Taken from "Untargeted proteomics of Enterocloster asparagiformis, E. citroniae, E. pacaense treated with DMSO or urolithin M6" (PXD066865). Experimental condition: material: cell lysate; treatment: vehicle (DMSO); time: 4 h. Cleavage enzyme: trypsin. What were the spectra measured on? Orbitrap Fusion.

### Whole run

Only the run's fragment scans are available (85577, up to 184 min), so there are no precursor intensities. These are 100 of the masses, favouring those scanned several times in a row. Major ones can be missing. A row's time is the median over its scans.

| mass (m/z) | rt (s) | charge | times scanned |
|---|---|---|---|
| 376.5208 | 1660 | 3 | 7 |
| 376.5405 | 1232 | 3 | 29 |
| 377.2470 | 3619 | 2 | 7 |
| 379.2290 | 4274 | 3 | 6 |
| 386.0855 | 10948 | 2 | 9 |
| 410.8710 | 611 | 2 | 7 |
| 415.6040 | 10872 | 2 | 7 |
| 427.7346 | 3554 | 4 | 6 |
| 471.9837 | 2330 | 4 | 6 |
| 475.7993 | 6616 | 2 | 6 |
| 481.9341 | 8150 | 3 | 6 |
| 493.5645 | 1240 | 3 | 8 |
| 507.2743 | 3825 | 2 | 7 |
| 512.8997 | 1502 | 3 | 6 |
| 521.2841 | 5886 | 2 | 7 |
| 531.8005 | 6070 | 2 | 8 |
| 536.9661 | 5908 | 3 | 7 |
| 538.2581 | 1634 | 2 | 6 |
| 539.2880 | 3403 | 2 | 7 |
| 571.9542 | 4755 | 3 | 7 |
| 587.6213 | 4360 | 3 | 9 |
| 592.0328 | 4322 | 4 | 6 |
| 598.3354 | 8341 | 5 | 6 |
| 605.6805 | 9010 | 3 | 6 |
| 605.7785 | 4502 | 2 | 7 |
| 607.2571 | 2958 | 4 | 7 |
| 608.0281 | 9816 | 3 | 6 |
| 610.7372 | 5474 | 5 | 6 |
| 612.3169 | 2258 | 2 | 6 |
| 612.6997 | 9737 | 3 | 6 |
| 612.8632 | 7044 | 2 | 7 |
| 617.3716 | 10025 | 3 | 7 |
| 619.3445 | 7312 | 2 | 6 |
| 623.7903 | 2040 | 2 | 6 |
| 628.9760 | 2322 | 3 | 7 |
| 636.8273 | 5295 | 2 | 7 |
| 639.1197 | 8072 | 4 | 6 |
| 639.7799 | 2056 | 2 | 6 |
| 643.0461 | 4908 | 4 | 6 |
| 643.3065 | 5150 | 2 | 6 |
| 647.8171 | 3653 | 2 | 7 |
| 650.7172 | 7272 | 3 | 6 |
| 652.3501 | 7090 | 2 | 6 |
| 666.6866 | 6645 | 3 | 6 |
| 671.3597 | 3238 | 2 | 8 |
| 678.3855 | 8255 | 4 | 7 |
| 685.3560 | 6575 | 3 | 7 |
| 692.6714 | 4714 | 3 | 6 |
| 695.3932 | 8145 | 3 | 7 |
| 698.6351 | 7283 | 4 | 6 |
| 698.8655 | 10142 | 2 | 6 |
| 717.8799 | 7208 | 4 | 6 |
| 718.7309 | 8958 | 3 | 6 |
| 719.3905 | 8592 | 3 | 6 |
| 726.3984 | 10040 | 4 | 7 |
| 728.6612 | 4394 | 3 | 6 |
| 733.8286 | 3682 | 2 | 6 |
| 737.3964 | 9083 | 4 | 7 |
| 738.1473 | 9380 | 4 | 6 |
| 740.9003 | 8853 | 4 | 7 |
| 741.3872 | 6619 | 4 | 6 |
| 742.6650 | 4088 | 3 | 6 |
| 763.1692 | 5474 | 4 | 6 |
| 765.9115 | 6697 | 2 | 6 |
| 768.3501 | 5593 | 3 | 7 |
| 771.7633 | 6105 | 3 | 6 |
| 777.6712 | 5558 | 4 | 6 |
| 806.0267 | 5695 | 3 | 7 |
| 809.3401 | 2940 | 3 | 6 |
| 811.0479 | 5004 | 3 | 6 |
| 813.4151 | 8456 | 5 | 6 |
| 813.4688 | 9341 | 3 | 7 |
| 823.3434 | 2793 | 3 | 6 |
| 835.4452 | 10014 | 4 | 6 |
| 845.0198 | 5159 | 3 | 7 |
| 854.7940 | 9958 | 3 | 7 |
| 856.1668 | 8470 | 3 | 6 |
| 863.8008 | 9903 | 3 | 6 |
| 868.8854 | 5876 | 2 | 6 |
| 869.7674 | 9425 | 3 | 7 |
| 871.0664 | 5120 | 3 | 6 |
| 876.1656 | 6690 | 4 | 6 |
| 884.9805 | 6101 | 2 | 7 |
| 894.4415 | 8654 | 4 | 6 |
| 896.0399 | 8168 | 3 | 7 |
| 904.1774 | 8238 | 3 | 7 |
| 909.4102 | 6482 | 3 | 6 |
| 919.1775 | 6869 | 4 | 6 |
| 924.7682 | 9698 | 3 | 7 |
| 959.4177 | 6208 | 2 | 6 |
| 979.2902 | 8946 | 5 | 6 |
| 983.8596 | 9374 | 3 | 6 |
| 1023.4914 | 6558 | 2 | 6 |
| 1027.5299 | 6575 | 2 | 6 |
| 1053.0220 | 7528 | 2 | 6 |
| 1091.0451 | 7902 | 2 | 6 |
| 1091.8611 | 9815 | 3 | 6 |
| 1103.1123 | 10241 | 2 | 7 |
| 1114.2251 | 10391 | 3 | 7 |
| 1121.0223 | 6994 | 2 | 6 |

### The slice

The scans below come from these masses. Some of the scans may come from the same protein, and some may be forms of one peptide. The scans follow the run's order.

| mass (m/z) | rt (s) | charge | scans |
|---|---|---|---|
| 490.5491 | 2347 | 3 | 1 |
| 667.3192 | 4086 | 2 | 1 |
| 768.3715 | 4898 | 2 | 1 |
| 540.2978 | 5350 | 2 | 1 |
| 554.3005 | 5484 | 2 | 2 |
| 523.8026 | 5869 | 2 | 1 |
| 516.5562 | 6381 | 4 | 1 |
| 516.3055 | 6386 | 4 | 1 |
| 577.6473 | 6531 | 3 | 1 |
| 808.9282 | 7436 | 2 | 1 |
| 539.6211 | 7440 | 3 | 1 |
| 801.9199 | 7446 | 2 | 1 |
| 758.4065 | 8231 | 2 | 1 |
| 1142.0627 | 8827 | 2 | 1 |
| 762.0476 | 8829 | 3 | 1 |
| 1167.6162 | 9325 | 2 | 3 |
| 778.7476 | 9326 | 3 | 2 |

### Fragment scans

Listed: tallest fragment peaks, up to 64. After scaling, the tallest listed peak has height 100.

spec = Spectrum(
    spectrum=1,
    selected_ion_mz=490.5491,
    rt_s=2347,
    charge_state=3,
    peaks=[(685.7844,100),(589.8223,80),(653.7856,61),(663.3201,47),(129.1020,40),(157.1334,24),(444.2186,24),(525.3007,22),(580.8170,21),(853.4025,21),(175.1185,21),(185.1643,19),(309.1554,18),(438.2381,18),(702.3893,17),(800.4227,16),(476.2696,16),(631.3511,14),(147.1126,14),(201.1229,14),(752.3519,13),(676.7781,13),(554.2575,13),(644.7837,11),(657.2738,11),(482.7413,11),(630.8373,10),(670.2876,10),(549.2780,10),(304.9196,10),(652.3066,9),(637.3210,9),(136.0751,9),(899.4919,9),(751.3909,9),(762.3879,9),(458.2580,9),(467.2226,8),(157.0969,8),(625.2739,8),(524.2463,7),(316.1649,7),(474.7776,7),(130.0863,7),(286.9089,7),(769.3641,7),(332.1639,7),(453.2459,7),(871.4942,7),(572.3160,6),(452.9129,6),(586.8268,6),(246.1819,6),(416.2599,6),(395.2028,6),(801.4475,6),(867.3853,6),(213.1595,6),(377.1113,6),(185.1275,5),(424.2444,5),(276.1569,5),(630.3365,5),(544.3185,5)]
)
Marked peaks:
175.1185,y1 +R
467.2226,y3 +YE
554.2575,y4 +S
657.2738,y10^2
685.7844,y11^2 +G
157.0969,b2 +VG
625.2739,y10-CH4SO^2
653.7856,y11-CH4SO^2
676.7781,y11-H2O^2
129.1020,a2
136.0751,Imm-Y
Putative IDs:
1. VGERPDDM[Oxidation]SYER, 0.65
2. something else, 0.35
Looks chimeric with: KTDLEGYR/2 at m/z 491.25, with y3 395.2028, b4 458.2580, y4 524.2463, y6 752.3519, y7 853.4025

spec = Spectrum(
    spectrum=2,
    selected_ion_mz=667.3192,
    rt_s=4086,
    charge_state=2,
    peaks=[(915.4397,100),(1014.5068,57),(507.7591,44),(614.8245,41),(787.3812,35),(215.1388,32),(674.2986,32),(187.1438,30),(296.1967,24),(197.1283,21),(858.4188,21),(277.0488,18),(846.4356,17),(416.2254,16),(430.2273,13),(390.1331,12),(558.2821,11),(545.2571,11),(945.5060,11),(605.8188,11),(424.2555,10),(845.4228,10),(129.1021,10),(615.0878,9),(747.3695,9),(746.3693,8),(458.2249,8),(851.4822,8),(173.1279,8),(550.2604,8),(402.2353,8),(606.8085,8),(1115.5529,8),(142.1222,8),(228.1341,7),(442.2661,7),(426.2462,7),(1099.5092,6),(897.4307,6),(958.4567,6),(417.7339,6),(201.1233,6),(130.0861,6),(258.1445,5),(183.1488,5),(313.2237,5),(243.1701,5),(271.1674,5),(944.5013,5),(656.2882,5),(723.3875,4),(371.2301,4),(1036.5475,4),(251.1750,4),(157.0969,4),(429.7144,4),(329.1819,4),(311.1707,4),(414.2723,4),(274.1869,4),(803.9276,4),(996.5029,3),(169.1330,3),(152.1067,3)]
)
Marked peaks:
402.2353,y4
746.3693,y7 +TDQ
944.5013,y9 +VV
277.0488,b2 +C[+58.0055]D
390.1331,b3 +L
129.1021,y1-H2O
130.0861,y1-NH3
Putative IDs:
1. C[+58.0055]DLVVTDQPTGK, 0.45
2. C[+58.0055]DIVVTDQPTGK, 0.45
I/L variants: identical fragment masses.

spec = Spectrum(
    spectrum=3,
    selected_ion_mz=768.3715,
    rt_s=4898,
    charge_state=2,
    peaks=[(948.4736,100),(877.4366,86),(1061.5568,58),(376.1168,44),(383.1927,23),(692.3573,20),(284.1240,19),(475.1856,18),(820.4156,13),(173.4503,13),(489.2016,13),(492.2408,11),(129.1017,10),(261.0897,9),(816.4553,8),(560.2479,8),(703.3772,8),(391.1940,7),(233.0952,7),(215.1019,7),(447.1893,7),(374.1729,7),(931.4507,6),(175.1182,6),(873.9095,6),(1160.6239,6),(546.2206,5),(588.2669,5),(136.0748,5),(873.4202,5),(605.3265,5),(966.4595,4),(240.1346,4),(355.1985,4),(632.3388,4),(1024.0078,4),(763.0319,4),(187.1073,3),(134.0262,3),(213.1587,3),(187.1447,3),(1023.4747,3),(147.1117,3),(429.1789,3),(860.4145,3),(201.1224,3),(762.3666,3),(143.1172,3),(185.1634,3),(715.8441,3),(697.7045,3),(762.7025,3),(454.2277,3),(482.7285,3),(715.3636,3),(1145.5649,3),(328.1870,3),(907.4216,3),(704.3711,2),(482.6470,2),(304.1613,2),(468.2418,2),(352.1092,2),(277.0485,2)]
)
Marked peaks:
175.1182,y1 +R
304.1613,y2 +E
391.1940,y3 +S
492.2408,y4 +T
605.3265,y5 +I
692.3573,y6 +S
820.4156,y7 +Q
877.4366,y8 +G
948.4736,y9 +A
1061.5568,y10 +I
1160.6239,y11 +V
215.1019,b2 +VD
376.1168,b3 +C[+58.0055]
475.1856,b4 +V
588.2669,b5 +I
860.4145,y8-NH3
931.4507,y9-NH3
187.1073,a2
447.1893,a4
185.1634,VI-CO internal
201.1224,SI internal
213.1587,VI internal
233.0952,C[+58.0055]V-CO internal
261.0897,C[+58.0055]V internal
277.0485,DC[+58.0055] internal
374.1729,C[+58.0055]VI internal
489.2016,DC[+58.0055]VI internal
Putative IDs:
1. VDC[+58.0055]VIAGQSITSER, 0.90

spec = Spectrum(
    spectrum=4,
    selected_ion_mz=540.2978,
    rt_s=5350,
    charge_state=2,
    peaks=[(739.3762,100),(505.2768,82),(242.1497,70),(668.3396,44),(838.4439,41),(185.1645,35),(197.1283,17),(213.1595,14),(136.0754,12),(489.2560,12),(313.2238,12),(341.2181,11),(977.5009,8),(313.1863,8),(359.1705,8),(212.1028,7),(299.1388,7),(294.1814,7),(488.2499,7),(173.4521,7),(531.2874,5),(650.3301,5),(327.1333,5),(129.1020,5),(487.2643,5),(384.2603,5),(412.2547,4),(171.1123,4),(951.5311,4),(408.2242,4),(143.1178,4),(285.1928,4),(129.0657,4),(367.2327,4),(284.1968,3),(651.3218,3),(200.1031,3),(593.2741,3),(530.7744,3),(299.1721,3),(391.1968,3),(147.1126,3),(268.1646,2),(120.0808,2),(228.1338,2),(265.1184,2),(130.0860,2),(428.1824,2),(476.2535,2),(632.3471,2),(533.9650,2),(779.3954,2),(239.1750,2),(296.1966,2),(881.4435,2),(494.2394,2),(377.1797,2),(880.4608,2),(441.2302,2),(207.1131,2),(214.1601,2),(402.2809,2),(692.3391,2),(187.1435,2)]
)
Marked peaks:
147.1126,y1 +K
294.1814,y2 +F
408.2242,y3 +N
505.2768,y4 +P
668.3396,y5 +Y
739.3762,y6 +A
838.4439,y7 +V
951.5311,y8 +L
129.0657,b2 +GA
242.1497,b3 +L
341.2181,b4 +V
412.2547,b5 +A
129.1020,y1-H2O
130.0860,y1-NH3
391.1968,y3-NH3
487.2643,y4-H2O
488.2499,y4-NH3
313.2238,a4
384.2603,a5
531.2874,precursor-H2O^2
143.1178,VA-CO internal
171.1123,VA internal
185.1645,LV-CO internal
212.1028,PN internal
213.1595,LV internal
284.1968,ALV internal
359.1705,PNF internal
120.0808,Imm-F
136.0754,Imm-Y
Putative IDs:
1. GALVAYPNFK, 0.99

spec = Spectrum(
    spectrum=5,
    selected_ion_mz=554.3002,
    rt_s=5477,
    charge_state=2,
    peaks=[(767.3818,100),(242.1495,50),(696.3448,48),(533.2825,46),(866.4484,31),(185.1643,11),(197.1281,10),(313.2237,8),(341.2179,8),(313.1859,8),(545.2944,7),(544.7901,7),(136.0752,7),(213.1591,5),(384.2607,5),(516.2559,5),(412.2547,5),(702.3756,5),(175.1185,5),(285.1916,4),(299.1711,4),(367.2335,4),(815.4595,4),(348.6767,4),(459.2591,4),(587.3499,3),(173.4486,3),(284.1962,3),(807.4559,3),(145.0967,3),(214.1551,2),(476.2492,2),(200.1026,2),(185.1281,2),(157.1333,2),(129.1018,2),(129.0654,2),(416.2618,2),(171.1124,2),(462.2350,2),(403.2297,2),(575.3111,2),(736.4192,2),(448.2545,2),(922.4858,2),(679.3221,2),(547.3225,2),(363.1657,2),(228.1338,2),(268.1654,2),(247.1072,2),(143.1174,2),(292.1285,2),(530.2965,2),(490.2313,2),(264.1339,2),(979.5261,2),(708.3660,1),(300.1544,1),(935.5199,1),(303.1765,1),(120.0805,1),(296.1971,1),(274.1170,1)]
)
Marked peaks:
175.1185,y1 +R
533.2825,y4 +PNF
696.3448,y5 +Y
348.6767,y5^2
767.3818,y6 +A
866.4484,y7 +V
979.5261,y8 +L
129.0654,b2 +GA
242.1495,b3 +L
341.2179,b4 +V
412.2547,b5 +A
516.2559,y4-NH3
679.3221,y5-NH3
214.1551,a3
313.2237,a4
384.2607,a5
545.2944,precursor-H2O^2
143.1174,VA-CO internal
157.1333,AL-CO internal
171.1124,VA internal
185.1281,AL internal
185.1643,LV-CO internal
213.1591,LV internal
284.1962,ALV internal
120.0805,Imm-F
136.0752,Imm-Y
Putative IDs:
1. GALVAYPNFR, 0.99
Looks chimeric with: QYLDALVER/2 at m/z 553.80, with b2 292.1285, y3 403.2297, y5 587.3499, y6 702.3756, y7 815.4595

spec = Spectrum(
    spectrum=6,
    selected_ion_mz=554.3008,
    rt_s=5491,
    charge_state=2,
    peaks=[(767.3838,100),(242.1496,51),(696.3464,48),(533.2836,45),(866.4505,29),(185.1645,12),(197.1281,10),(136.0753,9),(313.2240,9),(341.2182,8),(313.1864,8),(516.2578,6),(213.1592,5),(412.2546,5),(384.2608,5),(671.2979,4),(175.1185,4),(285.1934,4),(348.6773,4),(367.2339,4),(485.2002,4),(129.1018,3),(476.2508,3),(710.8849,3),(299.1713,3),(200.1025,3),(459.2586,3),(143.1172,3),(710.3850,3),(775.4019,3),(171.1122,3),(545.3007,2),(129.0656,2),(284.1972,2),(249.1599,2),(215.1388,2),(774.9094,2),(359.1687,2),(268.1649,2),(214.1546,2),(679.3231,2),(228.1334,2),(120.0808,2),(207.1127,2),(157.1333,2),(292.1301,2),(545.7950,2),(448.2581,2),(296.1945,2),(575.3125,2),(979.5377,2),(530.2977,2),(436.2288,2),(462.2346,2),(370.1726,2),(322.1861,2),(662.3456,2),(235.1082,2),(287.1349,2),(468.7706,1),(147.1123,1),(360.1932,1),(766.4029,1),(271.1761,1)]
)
The same precursor as scan 5 and at about the same time. Shared peaks include that scan's b5, y1, y4, y5, y5^2, y6, y7 and y8.
Marked peaks:
175.1185,y1 +R
322.1861,y2 +F
436.2288,y3 +N
533.2836,y4 +P
696.3464,y5 +Y
348.6773,y5^2
767.3838,y6 +A
866.4505,y7 +V
979.5377,y8 +L
129.0656,b2 +GA
242.1496,b3 +L
341.2182,b4 +V
412.2546,b5 +A
575.3125,b6 +Y
516.2578,y4-NH3
679.3231,y5-NH3
214.1546,a3
313.2240,a4
384.2608,a5
545.3007,precursor-H2O^2
143.1172,VA-CO internal
171.1122,VA internal
185.1645,LV-CO internal
207.1127,AY-CO internal
213.1592,LV internal
235.1082,AY internal
284.1972,ALV internal
359.1687,PNF internal
120.0808,Imm-F
136.0753,Imm-Y
Putative IDs:
1. GALVAYPNFR, 0.99

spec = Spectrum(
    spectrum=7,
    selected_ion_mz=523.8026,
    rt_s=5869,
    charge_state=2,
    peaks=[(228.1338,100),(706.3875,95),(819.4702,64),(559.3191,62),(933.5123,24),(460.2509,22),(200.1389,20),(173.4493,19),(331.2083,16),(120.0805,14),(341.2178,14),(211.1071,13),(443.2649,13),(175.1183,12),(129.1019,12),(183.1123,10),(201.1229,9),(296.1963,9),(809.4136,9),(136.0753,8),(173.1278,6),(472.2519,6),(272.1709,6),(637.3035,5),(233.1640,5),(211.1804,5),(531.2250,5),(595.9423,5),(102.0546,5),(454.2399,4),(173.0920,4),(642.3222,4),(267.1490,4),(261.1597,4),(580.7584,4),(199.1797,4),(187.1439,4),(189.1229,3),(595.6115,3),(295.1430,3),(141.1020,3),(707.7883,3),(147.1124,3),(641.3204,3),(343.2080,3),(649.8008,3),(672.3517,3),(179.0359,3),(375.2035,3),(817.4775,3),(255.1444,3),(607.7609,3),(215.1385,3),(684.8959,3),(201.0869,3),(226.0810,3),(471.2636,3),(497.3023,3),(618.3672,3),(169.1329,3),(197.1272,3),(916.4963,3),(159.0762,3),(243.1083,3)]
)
Marked peaks:
175.1183,y1 +R
331.2083,y3 +GV
460.2509,y4 +E
559.3191,y5 +V
706.3875,y6 +F
819.4702,y7 +I
933.5123,y8 +N
228.1338,b2 +IN
341.2178,b3 +I
211.1071,b2-NH3
471.2636,b4-NH3
200.1389,a2
233.1640,IF-CO internal
261.1597,IF internal
375.2035,NIF internal
102.0546,Imm-E
120.0805,Imm-F
Putative IDs:
1. INIFVEGVR, 0.99

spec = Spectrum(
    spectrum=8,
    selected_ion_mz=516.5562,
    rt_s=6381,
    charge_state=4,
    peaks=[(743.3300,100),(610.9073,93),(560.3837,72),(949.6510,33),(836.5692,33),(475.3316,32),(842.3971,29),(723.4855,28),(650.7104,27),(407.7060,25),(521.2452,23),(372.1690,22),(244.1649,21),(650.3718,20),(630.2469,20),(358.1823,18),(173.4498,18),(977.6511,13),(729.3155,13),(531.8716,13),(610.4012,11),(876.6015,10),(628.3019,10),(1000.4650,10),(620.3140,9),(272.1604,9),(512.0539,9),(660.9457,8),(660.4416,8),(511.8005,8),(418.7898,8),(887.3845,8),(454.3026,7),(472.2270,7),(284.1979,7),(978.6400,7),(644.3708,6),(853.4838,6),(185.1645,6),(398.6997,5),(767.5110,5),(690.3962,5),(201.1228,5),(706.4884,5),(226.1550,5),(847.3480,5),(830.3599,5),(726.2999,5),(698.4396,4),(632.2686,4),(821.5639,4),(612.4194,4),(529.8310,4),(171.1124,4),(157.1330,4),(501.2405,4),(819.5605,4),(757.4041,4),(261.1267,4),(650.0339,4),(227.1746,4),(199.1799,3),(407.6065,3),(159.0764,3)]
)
Marked peaks:
244.1649,y2 +PK
454.3026,y4 +PL
610.4012,y5 +R
723.4855,y6 +L
836.5692,y7 +L
418.7898,y7^2
949.6510,y8 +L
475.3316,y8^2
531.8716,y9^2 +I
560.3837,y10^2 +G
610.9073,y11^2 +T
407.6065,y11^3
660.4416,y12^2 +V
650.3718,y17^3
628.3019,b5
743.3300,b6 +D
372.1690,b6^2
842.3971,b7 +V
472.2270,b8^2 +T
1000.4650,b9 +G
853.4838,b15^2
226.1550,y2-H2O
726.2999,b6-NH3
511.8005,precursor-H2O^4
159.0764,TG internal
171.1124,GI internal
199.1799,IL-CO internal
201.1228,VT internal
227.1746,IL internal
272.1604,TGI internal
284.1979,GIL internal
512.0539,precursor-H2O^4 iso1
650.7104,y17^3 iso1
660.9457,y12^2 iso1
Putative IDs:
1. INRDEDVTGILLLRPLPK selected as M+1, 0.99

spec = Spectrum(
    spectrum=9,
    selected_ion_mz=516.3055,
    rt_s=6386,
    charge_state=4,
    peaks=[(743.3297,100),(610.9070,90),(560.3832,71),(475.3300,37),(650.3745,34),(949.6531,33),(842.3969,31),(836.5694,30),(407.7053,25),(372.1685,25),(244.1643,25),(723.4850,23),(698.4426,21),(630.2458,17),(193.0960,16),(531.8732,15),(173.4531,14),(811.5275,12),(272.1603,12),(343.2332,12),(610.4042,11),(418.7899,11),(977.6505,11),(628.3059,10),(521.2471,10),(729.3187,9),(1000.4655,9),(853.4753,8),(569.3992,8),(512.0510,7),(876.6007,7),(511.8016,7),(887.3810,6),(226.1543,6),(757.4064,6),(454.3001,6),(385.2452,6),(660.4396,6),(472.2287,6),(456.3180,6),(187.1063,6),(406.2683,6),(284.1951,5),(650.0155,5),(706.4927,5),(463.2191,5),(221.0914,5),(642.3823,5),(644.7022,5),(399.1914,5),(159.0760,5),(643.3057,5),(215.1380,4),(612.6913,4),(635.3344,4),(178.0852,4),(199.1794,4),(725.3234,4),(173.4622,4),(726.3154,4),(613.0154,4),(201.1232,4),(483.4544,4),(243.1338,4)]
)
Marked peaks:
244.1643,y2 +PK
454.3001,y4 +PL
610.4042,y5 +R
723.4850,y6 +L
836.5694,y7 +L
418.7899,y7^2
949.6531,y8 +L
475.3300,y8^2
531.8732,y9^2 +I
560.3832,y10^2 +G
610.9070,y11^2 +T
660.4396,y12^2 +V
650.3745,y17^3
628.3059,b5
743.3297,b6 +D
372.1685,b6^2
842.3969,b7 +V
472.2287,b8^2 +T
1000.4655,b9 +G
853.4753,b15^2
226.1543,y2-H2O
725.3234,b6-H2O
463.2191,b8-H2O^2
511.8016,precursor-H2O^4
512.0510,precursor-NH3^4
159.0760,TG internal
201.1232,VT internal
272.1603,TGI internal
284.1951,GIL internal
385.2452,TGIL internal
Putative IDs:
1. INRDEDVTGILLLRPLPK, 0.99

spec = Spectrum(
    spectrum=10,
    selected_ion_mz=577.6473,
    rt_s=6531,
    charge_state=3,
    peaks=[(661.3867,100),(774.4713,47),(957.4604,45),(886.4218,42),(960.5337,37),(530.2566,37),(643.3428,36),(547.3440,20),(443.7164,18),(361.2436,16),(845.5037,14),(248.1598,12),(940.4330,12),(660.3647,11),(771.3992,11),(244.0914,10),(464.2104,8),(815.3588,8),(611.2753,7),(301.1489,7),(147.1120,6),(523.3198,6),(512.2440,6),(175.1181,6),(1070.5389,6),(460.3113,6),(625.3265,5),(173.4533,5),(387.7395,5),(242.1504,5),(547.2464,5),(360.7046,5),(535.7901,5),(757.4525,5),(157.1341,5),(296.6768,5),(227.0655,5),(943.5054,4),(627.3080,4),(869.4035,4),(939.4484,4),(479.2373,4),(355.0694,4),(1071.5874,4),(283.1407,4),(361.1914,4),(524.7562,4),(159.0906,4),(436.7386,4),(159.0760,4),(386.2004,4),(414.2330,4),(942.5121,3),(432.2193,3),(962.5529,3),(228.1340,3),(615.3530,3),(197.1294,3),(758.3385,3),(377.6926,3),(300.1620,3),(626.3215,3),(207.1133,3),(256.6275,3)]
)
Marked peaks:
147.1120,y1 +K
248.1598,y2 +T
361.2436,y3 +L
460.3113,y4 +V
547.3440,y5 +S
661.3867,y6 +N
774.4713,y7 +I
387.7395,y7^2
845.5037,y8 +A
960.5337,y9 +D
300.1620,b3 +KGN
530.2566,b5 +TE
643.3428,b6 +L
771.3992,b7 +Q
386.2004,b7^2
886.4218,b8 +D
443.7164,b8^2
957.4604,b9 +A
479.2373,b9^2
1070.5389,b10 +I
757.4525,y7-NH3
942.5121,y9-H2O
943.5054,y9-NH3
535.7901,y10-H2O^2
283.1407,b3-NH3
512.2440,b5-H2O
256.6275,b5-H2O^2
625.3265,b6-H2O
626.3215,b6-NH3
377.6926,b7-NH3^2
869.4035,b8-NH3
939.4484,b9-H2O
940.4330,b9-NH3
627.3080,b12-H2O^2
228.1340,IN internal
242.1504,LQ internal
244.0914,QD internal
301.1489,NSV internal
414.2330,INSV internal
Putative IDs:
1. KGNTELQDAINSVLTK, 0.99

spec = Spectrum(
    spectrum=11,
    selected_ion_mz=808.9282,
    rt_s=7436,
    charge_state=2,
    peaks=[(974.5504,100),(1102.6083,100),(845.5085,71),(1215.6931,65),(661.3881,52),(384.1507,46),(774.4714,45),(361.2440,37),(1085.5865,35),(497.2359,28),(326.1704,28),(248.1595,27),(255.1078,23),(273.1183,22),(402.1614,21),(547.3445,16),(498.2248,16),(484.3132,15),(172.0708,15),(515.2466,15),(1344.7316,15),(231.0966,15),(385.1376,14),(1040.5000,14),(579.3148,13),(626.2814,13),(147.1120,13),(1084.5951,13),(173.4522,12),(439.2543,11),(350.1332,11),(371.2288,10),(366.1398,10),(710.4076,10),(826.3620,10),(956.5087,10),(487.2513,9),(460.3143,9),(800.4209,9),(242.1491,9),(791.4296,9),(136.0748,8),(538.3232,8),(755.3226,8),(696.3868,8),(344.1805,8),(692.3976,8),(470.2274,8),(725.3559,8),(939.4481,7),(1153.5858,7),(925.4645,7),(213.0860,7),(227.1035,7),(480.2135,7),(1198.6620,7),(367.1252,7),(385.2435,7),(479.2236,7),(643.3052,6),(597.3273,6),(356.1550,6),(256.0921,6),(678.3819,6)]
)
Marked peaks:
147.1120,y1 +K
248.1595,y2 +T
361.2440,y3 +L
460.3143,y4 +V
547.3445,y5 +S
661.3881,y6 +N
774.4714,y7 +I
845.5085,y8 +A
974.5504,y9 +E
1102.6083,y10 +Q
1215.6931,y11 +L
1344.7316,y12 +E
172.0708,b2 +GN
273.1183,b3 +T
402.1614,b4 +E
515.2466,b5 +L
643.3052,b6 +Q
1084.5951,y10-H2O
1085.5865,y10-NH3
1198.6620,y11-NH3
255.1078,b3-H2O
256.0921,b3-NH3
384.1507,b4-H2O
385.1376,b4-NH3
497.2359,b5-H2O
626.2814,b6-NH3
755.3226,b7-NH3
826.3620,b8-NH3
939.4481,b9-NH3
487.2513,a5
800.4209,precursor-NH3^2
213.0860,TE-H2O internal
231.0966,TE internal
242.1491,LQ internal
326.1704,TEL-H2O internal
344.1805,TEL internal
Putative IDs:
1. GNTELQEAINSVLTK, 0.99

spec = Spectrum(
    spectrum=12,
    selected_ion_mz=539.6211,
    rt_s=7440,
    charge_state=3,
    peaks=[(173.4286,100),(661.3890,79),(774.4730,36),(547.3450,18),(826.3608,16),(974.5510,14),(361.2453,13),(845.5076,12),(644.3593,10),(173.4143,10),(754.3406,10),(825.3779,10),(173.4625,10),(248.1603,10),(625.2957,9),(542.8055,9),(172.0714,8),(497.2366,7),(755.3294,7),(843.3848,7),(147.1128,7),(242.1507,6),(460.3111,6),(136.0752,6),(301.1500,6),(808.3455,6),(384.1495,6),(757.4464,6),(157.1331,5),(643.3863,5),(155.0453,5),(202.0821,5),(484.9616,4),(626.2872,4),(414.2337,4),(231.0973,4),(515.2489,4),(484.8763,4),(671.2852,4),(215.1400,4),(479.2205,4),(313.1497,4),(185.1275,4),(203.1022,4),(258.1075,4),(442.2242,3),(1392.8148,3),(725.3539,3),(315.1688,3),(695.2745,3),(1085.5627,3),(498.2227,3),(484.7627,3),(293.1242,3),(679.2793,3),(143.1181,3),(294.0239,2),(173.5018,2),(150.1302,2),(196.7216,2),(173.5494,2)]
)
Same neutral mass as scan 11, in a different charge state and at about the same time. The peaks in common include that scan's y2, y3, y4, y5, y6, y7, y8 and y9.
Marked peaks:
147.1128,y1 +K
248.1603,y2 +T
361.2453,y3 +L
460.3111,y4 +V
547.3450,y5 +S
661.3890,y6 +N
774.4730,y7 +I
845.5076,y8 +A
974.5510,y9 +E
172.0714,b2 +GN
515.2489,b5 +TEL
843.3848,b8 +QEA
644.3593,y6-NH3
757.4464,y7-NH3
542.8055,y10-H2O^2
155.0453,b2-NH3
384.1495,b4-H2O
497.2366,b5-H2O
498.2227,b5-NH3
625.2957,b6-H2O
754.3406,b7-H2O
825.3779,b8-H2O
826.3608,b8-NH3
157.1331,AI-CO internal
185.1275,AI internal
202.0821,NS internal
203.1022,TE-CO internal
215.1400,LT internal
231.0973,TE internal
242.1507,LQ internal
258.1075,QE internal
301.1500,NSV internal
315.1688,INS internal
414.2337,INSV internal
Putative IDs:
1. GNTELQEAINSVLTK, 0.99

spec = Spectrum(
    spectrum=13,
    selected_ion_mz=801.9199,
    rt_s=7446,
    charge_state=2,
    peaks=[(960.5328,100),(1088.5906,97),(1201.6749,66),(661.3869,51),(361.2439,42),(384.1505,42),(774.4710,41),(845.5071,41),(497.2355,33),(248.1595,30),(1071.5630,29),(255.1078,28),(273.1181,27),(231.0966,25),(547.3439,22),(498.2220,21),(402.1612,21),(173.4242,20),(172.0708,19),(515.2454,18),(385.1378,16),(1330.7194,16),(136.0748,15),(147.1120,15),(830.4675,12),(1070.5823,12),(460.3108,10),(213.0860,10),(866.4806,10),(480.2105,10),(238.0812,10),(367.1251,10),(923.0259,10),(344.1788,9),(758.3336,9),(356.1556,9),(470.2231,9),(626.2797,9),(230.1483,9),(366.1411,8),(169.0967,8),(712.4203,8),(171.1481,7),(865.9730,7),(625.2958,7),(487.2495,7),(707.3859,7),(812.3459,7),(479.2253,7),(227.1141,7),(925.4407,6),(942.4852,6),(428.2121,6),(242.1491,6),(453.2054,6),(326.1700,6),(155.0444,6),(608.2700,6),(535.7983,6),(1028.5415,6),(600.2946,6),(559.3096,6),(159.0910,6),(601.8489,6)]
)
Relative to scan 10, this peptide measures about 128.09 Da lighter. Shared peaks include scan 10's y2, y3, y4, y5, y6, y7, y8 and y9. Moved by the same mass: that scan's b3 to 172.0708 (b2 here), b5 to 402.1612 (b4 here), b6 to 515.2454 (b5 here), b8 to 758.3336 (b7 here).
Marked peaks:
147.1120,y1 +K
248.1595,y2 +T
361.2439,y3 +L
460.3108,y4 +V
547.3439,y5 +S
661.3869,y6 +N
774.4710,y7 +I
845.5071,y8 +A
960.5328,y9 +D
1088.5906,y10 +Q
1201.6749,y11 +L
1330.7194,y12 +E
172.0708,b2 +GN
273.1181,b3 +T
402.1612,b4 +E
515.2454,b5 +L
758.3336,b7 +QD
230.1483,y2-H2O
1070.5823,y10-H2O
1071.5630,y10-NH3
535.7983,y10-H2O^2
707.3859,y13-H2O^2
155.0444,b2-NH3
255.1078,b3-H2O
384.1505,b4-H2O
385.1378,b4-NH3
497.2355,b5-H2O
498.2220,b5-NH3
625.2958,b6-H2O
626.2797,b6-NH3
812.3459,b8-NH3
487.2495,a5
213.0860,TE-H2O internal
231.0966,TE internal
242.1491,LQ internal
326.1700,TEL-H2O internal
344.1788,TEL internal
428.2121,LQDA internal
Putative IDs:
1. GNTELQDAINSVLTK, 0.99

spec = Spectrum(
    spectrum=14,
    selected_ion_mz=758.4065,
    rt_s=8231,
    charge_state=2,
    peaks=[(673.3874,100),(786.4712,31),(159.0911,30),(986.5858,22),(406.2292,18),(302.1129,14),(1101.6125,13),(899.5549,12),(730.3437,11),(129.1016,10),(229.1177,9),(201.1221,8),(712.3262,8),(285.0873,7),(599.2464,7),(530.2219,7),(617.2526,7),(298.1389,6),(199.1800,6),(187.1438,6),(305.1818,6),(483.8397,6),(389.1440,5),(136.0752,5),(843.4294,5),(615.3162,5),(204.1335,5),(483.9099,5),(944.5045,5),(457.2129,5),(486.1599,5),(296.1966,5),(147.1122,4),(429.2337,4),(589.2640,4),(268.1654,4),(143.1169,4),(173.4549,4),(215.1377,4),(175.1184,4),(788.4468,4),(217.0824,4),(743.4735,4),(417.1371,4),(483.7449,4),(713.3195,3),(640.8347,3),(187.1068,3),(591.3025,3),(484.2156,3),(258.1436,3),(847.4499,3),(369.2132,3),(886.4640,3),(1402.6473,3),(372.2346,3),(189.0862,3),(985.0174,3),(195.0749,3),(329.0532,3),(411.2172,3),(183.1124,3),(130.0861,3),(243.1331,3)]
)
Marked peaks:
147.1122,y1 +K
204.1335,y2 +G
305.1818,y3 +T
406.2292,y4 +T
673.3874,y7 +PAV
786.4712,y8 +I
899.5549,y9 +L
986.5858,y10 +S
1101.6125,y11 +D
229.1177,b2 +LD
530.2219,b4 +WD
617.2526,b5 +S
730.3437,b6 +L
843.4294,b7 +I
129.1016,y1-H2O
130.0861,y1-NH3
187.1068,y2-NH3
599.2464,b5-H2O
712.3262,b6-H2O
201.1221,a2
589.2640,a5
268.1654,PAV internal
302.1129,DW internal
369.2132,PAVT internal
389.1440,WDS internal
417.1371,DWD internal
429.2337,DSLI internal
159.0911,Imm-W
Putative IDs:
1. LDWDSLIPAVTTGK, 0.99

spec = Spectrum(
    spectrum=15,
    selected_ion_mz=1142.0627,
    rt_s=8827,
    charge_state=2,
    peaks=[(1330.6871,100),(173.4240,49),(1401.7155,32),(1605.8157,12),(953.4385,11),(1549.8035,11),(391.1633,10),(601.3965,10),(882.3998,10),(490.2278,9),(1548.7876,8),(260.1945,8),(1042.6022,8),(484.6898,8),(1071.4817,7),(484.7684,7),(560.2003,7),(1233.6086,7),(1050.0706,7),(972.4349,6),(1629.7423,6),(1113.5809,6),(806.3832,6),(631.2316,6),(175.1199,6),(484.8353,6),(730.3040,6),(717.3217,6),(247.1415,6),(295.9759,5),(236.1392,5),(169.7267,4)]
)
Marked peaks:
260.1945,y2 +LK
601.3965,y5 +IEV
1330.6871,y12
1401.7155,y13 +A
1548.7876,y14 +F
1605.8157,y15 +G
247.1415,b2 +VF
490.2278,b5 +AGD
882.3998,b9
953.4385,b10 +A
717.3217,b8-H2O
560.2003,PC[+58.0055]TAE internal
1549.8035,y14 iso1
Putative IDs:
1. VFAGDSTGFAPC[+58.0055]TAEAVIEVLK, 0.90

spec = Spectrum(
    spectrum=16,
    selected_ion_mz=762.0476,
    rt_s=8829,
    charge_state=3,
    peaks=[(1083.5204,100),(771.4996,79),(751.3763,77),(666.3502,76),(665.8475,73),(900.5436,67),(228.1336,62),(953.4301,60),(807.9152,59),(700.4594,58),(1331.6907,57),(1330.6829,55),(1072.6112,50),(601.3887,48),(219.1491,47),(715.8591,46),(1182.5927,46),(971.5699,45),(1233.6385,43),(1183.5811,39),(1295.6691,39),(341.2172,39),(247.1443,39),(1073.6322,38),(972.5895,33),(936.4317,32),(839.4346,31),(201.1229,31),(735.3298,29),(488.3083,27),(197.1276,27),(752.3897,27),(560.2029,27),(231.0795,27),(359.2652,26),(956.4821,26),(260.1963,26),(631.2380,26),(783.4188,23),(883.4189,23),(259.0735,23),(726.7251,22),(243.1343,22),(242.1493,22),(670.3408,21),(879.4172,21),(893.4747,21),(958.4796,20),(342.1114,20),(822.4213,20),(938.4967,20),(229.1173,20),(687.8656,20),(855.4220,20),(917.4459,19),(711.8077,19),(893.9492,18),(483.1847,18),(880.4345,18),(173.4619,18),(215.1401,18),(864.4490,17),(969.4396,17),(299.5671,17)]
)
Marked peaks:
260.1963,y2 +LK
359.2652,y3 +V
488.3083,y4 +E
601.3887,y5 +I
700.4594,y6 +V
771.4996,y7 +A
900.5436,y8 +E
971.5699,y9 +A
1072.6112,y10 +T
1233.6385,y11 +C[+58.0055]
1330.6829,y12 +P
665.8475,y12^2
247.1443,b2 +VF
735.3298,b8
953.4301,b10 +FA
1083.5204,y21-H2O^2
219.1491,a2
560.2029,PC[+58.0055]TAE internal
631.2380,PC[+58.0055]TAEA internal
666.3502,y12^2 iso1
1331.6907,y12 iso1
Putative IDs:
1. VFAGDSTGFAPC[+58.0055]TAEAVIEVLK selected as M+1, 0.90

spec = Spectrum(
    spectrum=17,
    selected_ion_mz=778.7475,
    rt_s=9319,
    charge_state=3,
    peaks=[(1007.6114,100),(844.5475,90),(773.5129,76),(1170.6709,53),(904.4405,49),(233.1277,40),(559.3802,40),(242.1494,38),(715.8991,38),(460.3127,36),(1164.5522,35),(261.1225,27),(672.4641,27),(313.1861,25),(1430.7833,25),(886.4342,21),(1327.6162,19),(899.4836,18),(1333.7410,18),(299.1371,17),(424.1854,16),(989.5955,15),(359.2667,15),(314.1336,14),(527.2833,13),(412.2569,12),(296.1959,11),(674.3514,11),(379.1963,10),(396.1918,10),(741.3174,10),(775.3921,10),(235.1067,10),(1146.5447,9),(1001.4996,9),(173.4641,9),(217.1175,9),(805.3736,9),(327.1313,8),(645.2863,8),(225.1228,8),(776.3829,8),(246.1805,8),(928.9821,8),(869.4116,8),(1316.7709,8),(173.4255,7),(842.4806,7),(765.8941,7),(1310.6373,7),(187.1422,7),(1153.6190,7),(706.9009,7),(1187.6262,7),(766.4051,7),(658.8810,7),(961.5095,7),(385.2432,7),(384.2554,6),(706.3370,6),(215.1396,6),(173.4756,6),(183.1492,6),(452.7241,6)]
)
Marked peaks:
246.1805,y2 +VK
359.2667,y3 +L
460.3127,y4 +T
559.3802,y5 +V
672.4641,y6 +I
773.5129,y7 +T
844.5475,y8 +A
1007.6114,y9 +Y
1170.6709,y10 +Y
1333.7410,y11 +Y
1430.7833,y12 +P
715.8991,y12^2
242.1494,b2 +LQ
313.1861,b3 +A
412.2569,b4 +V
527.2833,b5 +D
674.3514,b6 +F
775.3921,b7 +T
904.4405,b8 +E
1001.4996,b9 +P
1164.5522,b10 +Y
1327.6162,b11 +Y
989.5955,y9-H2O
706.9009,y12-H2O^2
225.1228,b2-NH3
886.4342,b8-H2O
1146.5447,b10-H2O
187.1422,TI-CO internal
215.1396,TI internal
233.1277,PY-CO internal
235.1067,YA internal
261.1225,PY internal
299.1371,YY-CO internal
327.1313,YY internal
385.2432,ATIV internal
424.1854,PYY internal
Putative IDs:
1. LQAVDFTEPYYYATIVTLVK, 0.99

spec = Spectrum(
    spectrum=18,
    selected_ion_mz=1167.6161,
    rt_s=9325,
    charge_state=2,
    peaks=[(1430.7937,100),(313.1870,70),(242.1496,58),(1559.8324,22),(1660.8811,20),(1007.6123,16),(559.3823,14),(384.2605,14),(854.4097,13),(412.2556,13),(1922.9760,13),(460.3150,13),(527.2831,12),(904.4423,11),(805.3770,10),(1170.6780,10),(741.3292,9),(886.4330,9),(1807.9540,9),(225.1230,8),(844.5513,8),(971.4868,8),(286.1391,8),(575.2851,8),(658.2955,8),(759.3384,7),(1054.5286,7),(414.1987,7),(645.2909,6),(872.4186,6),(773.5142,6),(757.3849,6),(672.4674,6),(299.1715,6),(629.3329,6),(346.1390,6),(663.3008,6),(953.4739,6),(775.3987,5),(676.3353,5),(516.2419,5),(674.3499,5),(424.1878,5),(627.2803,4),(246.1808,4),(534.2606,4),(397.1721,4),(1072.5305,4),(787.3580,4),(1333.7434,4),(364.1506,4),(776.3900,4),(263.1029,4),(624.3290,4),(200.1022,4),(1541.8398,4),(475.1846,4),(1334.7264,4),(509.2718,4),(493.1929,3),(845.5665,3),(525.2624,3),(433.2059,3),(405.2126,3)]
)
The same neutral mass as scan 17, at another charge and at about the same time. The peaks in common include scan 17's y5, y6, y7, y8, y9, y10, y11 and y12.
Marked peaks:
246.1808,y2 +VK
460.3150,y4 +TL
559.3823,y5 +V
672.4674,y6 +I
773.5142,y7 +T
844.5513,y8 +A
1007.6123,y9 +Y
1170.6780,y10 +Y
1333.7434,y11 +Y
1430.7937,y12 +P
1559.8324,y13 +E
1660.8811,y14 +T
1807.9540,y15 +F
1922.9760,y16 +D
242.1496,b2 +LQ
313.1870,b3 +A
412.2556,b4 +V
527.2831,b5 +D
674.3499,b6 +F
775.3987,b7 +T
904.4423,b8 +E
953.4739,y16-NH3^2
225.1230,b2-NH3
509.2718,b5-H2O
757.3849,b7-H2O
886.4330,b8-H2O
384.2605,a4
200.1022,QA internal
263.1029,DF internal
286.1391,AVD internal
299.1715,QAV internal
346.1390,DFT-H2O internal
364.1506,DFT internal
414.1987,QAVD internal
424.1878,PYY internal
433.2059,AVDF internal
493.1929,DFTE internal
759.3384,PYYYAT internal
Putative IDs:
1. LQAVDFTEPYYYATIVTLVK, 0.99

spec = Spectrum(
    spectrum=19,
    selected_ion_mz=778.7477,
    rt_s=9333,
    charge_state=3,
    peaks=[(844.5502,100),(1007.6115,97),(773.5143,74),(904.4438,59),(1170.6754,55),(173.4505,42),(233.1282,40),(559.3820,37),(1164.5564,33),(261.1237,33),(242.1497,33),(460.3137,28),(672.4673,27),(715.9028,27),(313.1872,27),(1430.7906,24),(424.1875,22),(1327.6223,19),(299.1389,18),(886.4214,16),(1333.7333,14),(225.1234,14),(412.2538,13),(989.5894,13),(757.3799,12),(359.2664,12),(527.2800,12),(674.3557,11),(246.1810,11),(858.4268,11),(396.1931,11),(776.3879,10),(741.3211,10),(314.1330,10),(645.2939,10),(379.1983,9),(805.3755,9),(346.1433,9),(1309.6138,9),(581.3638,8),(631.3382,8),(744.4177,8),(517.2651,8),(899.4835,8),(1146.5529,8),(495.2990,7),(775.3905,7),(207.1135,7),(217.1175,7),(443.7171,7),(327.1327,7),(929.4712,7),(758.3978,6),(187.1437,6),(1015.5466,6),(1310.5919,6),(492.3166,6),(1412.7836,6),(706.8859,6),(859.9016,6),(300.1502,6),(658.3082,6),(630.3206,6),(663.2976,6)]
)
The same precursor as scan 17 and at about the same time. Recurring here: that scan's y6, y7, y8, y9, y10, y11, y12 and y12^2.
Marked peaks:
246.1810,y2 +VK
359.2664,y3 +L
460.3137,y4 +T
559.3820,y5 +V
672.4673,y6 +I
773.5143,y7 +T
844.5502,y8 +A
1007.6115,y9 +Y
1170.6754,y10 +Y
1333.7333,y11 +Y
1430.7906,y12 +P
715.9028,y12^2
242.1497,b2 +LQ
313.1872,b3 +A
412.2538,b4 +V
527.2800,b5 +D
674.3557,b6 +F
775.3905,b7 +T
904.4438,b8 +E
1164.5564,b10 +PY
1327.6223,b11 +Y
495.2990,y9-H2O^2
1412.7836,y12-H2O
225.1234,b2-NH3
757.3799,b7-H2O
886.4214,b8-H2O
1146.5529,b10-H2O
1309.6138,b11-H2O
1310.5919,b11-NH3
233.1282,PY-CO internal
261.1237,PY internal
299.1389,YY-CO internal
327.1327,YY internal
424.1875,PYY internal
Putative IDs:
1. LQAVDFTEPYYYATIVTLVK, 0.99

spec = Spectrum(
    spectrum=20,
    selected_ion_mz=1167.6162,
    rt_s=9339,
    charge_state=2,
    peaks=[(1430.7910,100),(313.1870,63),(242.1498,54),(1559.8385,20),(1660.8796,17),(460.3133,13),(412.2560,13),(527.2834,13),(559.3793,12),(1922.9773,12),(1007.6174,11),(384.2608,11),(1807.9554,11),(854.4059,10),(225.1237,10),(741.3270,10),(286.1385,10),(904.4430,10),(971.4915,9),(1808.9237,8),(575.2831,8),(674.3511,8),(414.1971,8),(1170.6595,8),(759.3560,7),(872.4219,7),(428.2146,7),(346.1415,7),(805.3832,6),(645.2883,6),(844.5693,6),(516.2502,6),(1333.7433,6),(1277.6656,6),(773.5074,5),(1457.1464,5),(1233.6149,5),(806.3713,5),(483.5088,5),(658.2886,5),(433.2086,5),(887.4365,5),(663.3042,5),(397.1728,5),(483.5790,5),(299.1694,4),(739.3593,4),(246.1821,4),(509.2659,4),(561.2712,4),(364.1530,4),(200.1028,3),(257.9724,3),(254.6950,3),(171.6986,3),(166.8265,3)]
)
The same precursor as scan 18 and at about the same time. Recurring here: scan 18's y7, y9, y11, y12, y13, y14, y15 and y16.
Marked peaks:
246.1821,y2 +VK
460.3133,y4 +TL
559.3793,y5 +V
773.5074,y7 +TI
1007.6174,y9 +YA
1333.7433,y11 +YY
1430.7910,y12 +P
1559.8385,y13 +E
1660.8796,y14 +T
1807.9554,y15 +F
1922.9773,y16 +D
242.1498,b2 +LQ
313.1870,b3 +A
412.2560,b4 +V
527.2834,b5 +D
674.3511,b6 +F
904.4430,b8 +TE
225.1237,b2-NH3
509.2659,b5-H2O
384.2608,a4
200.1028,QA internal
286.1385,AVD internal
299.1694,QAV internal
346.1415,DFT-H2O internal
364.1530,DFT internal
414.1971,QAVD internal
433.2086,AVDF internal
658.2886,PYYYA internal
Putative IDs:
1. LQAVDFTEPYYYATIVTLVK, 0.99

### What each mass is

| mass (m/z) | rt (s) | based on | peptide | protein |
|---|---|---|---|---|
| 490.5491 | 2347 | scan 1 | VGERPDDM[Oxidation]SYER (uncertain) | folD, if the peptide is right |
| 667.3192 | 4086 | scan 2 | C[+58.0055]DLVVTDQPTGK (I or L uncertain) | Lysine transport system substrate-binding protein (A0A3E2VQ87) |
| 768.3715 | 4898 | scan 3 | VDC[+58.0055]VIAGQSITSER | Lysine transport system substrate-binding protein (A0A3E2VQ87) |
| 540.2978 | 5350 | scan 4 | GALVAYPNFK | Lysine transport system substrate-binding protein (A0A3E2VQ87) |
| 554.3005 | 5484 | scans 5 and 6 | GALVAYPNFR | a variant or close relative of Lysine transport system substrate-binding protein (A0A3E2VQ87) |
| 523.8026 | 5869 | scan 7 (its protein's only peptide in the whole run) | INIFVEGVR | Alkaline shock family protein YloU (A0A3E2VHU2) (rests on one peptide) |
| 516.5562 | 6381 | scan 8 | INRDEDVTGILLLRPLPK selected as M+1 | folD |
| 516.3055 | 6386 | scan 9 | INRDEDVTGILLLRPLPK | folD |
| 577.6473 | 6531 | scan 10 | KGNTELQDAINSVLTK | Lysine transport system substrate-binding protein (A0A3E2VQ87) |
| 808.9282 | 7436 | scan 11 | GNTELQEAINSVLTK | a variant or close relative of Lysine transport system substrate-binding protein (A0A3E2VQ87) |
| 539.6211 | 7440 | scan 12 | GNTELQEAINSVLTK | a variant or close relative of Lysine transport system substrate-binding protein (A0A3E2VQ87) |
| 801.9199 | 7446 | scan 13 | GNTELQDAINSVLTK | Lysine transport system substrate-binding protein (A0A3E2VQ87) |
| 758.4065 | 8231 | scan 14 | LDWDSLIPAVTTGK | Lysine transport system substrate-binding protein (A0A3E2VQ87) |
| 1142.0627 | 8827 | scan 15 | VFAGDSTGFAPC[+58.0055]TAEAVIEVLK | folD |
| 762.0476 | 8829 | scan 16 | VFAGDSTGFAPC[+58.0055]TAEAVIEVLK selected as M+1 | folD |
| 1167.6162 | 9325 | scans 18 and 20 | LQAVDFTEPYYYATIVTLVK | Lysine transport system substrate-binding protein (A0A3E2VQ87) |
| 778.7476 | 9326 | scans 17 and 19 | LQAVDFTEPYYYATIVTLVK | Lysine transport system substrate-binding protein (A0A3E2VQ87) |

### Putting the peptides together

- Scans 2, 3, 4, 5, 6, 10, 11, 12, 13, 14, 17, 18, 19 and 20: 9 peptides of Lysine transport system substrate-binding protein (ABID13_003841, A0A3E2VQ87, Enterocloster citroniae) or of its close relatives.
- Scans 8, 9, 15 and 16: 2 peptides of Bifunctional protein FolD (folD, A0A3E2VPI6, Enterocloster citroniae). These scans cover residues 81-98 and 126-147 of its 283 residues. Scan 1 may belong here too.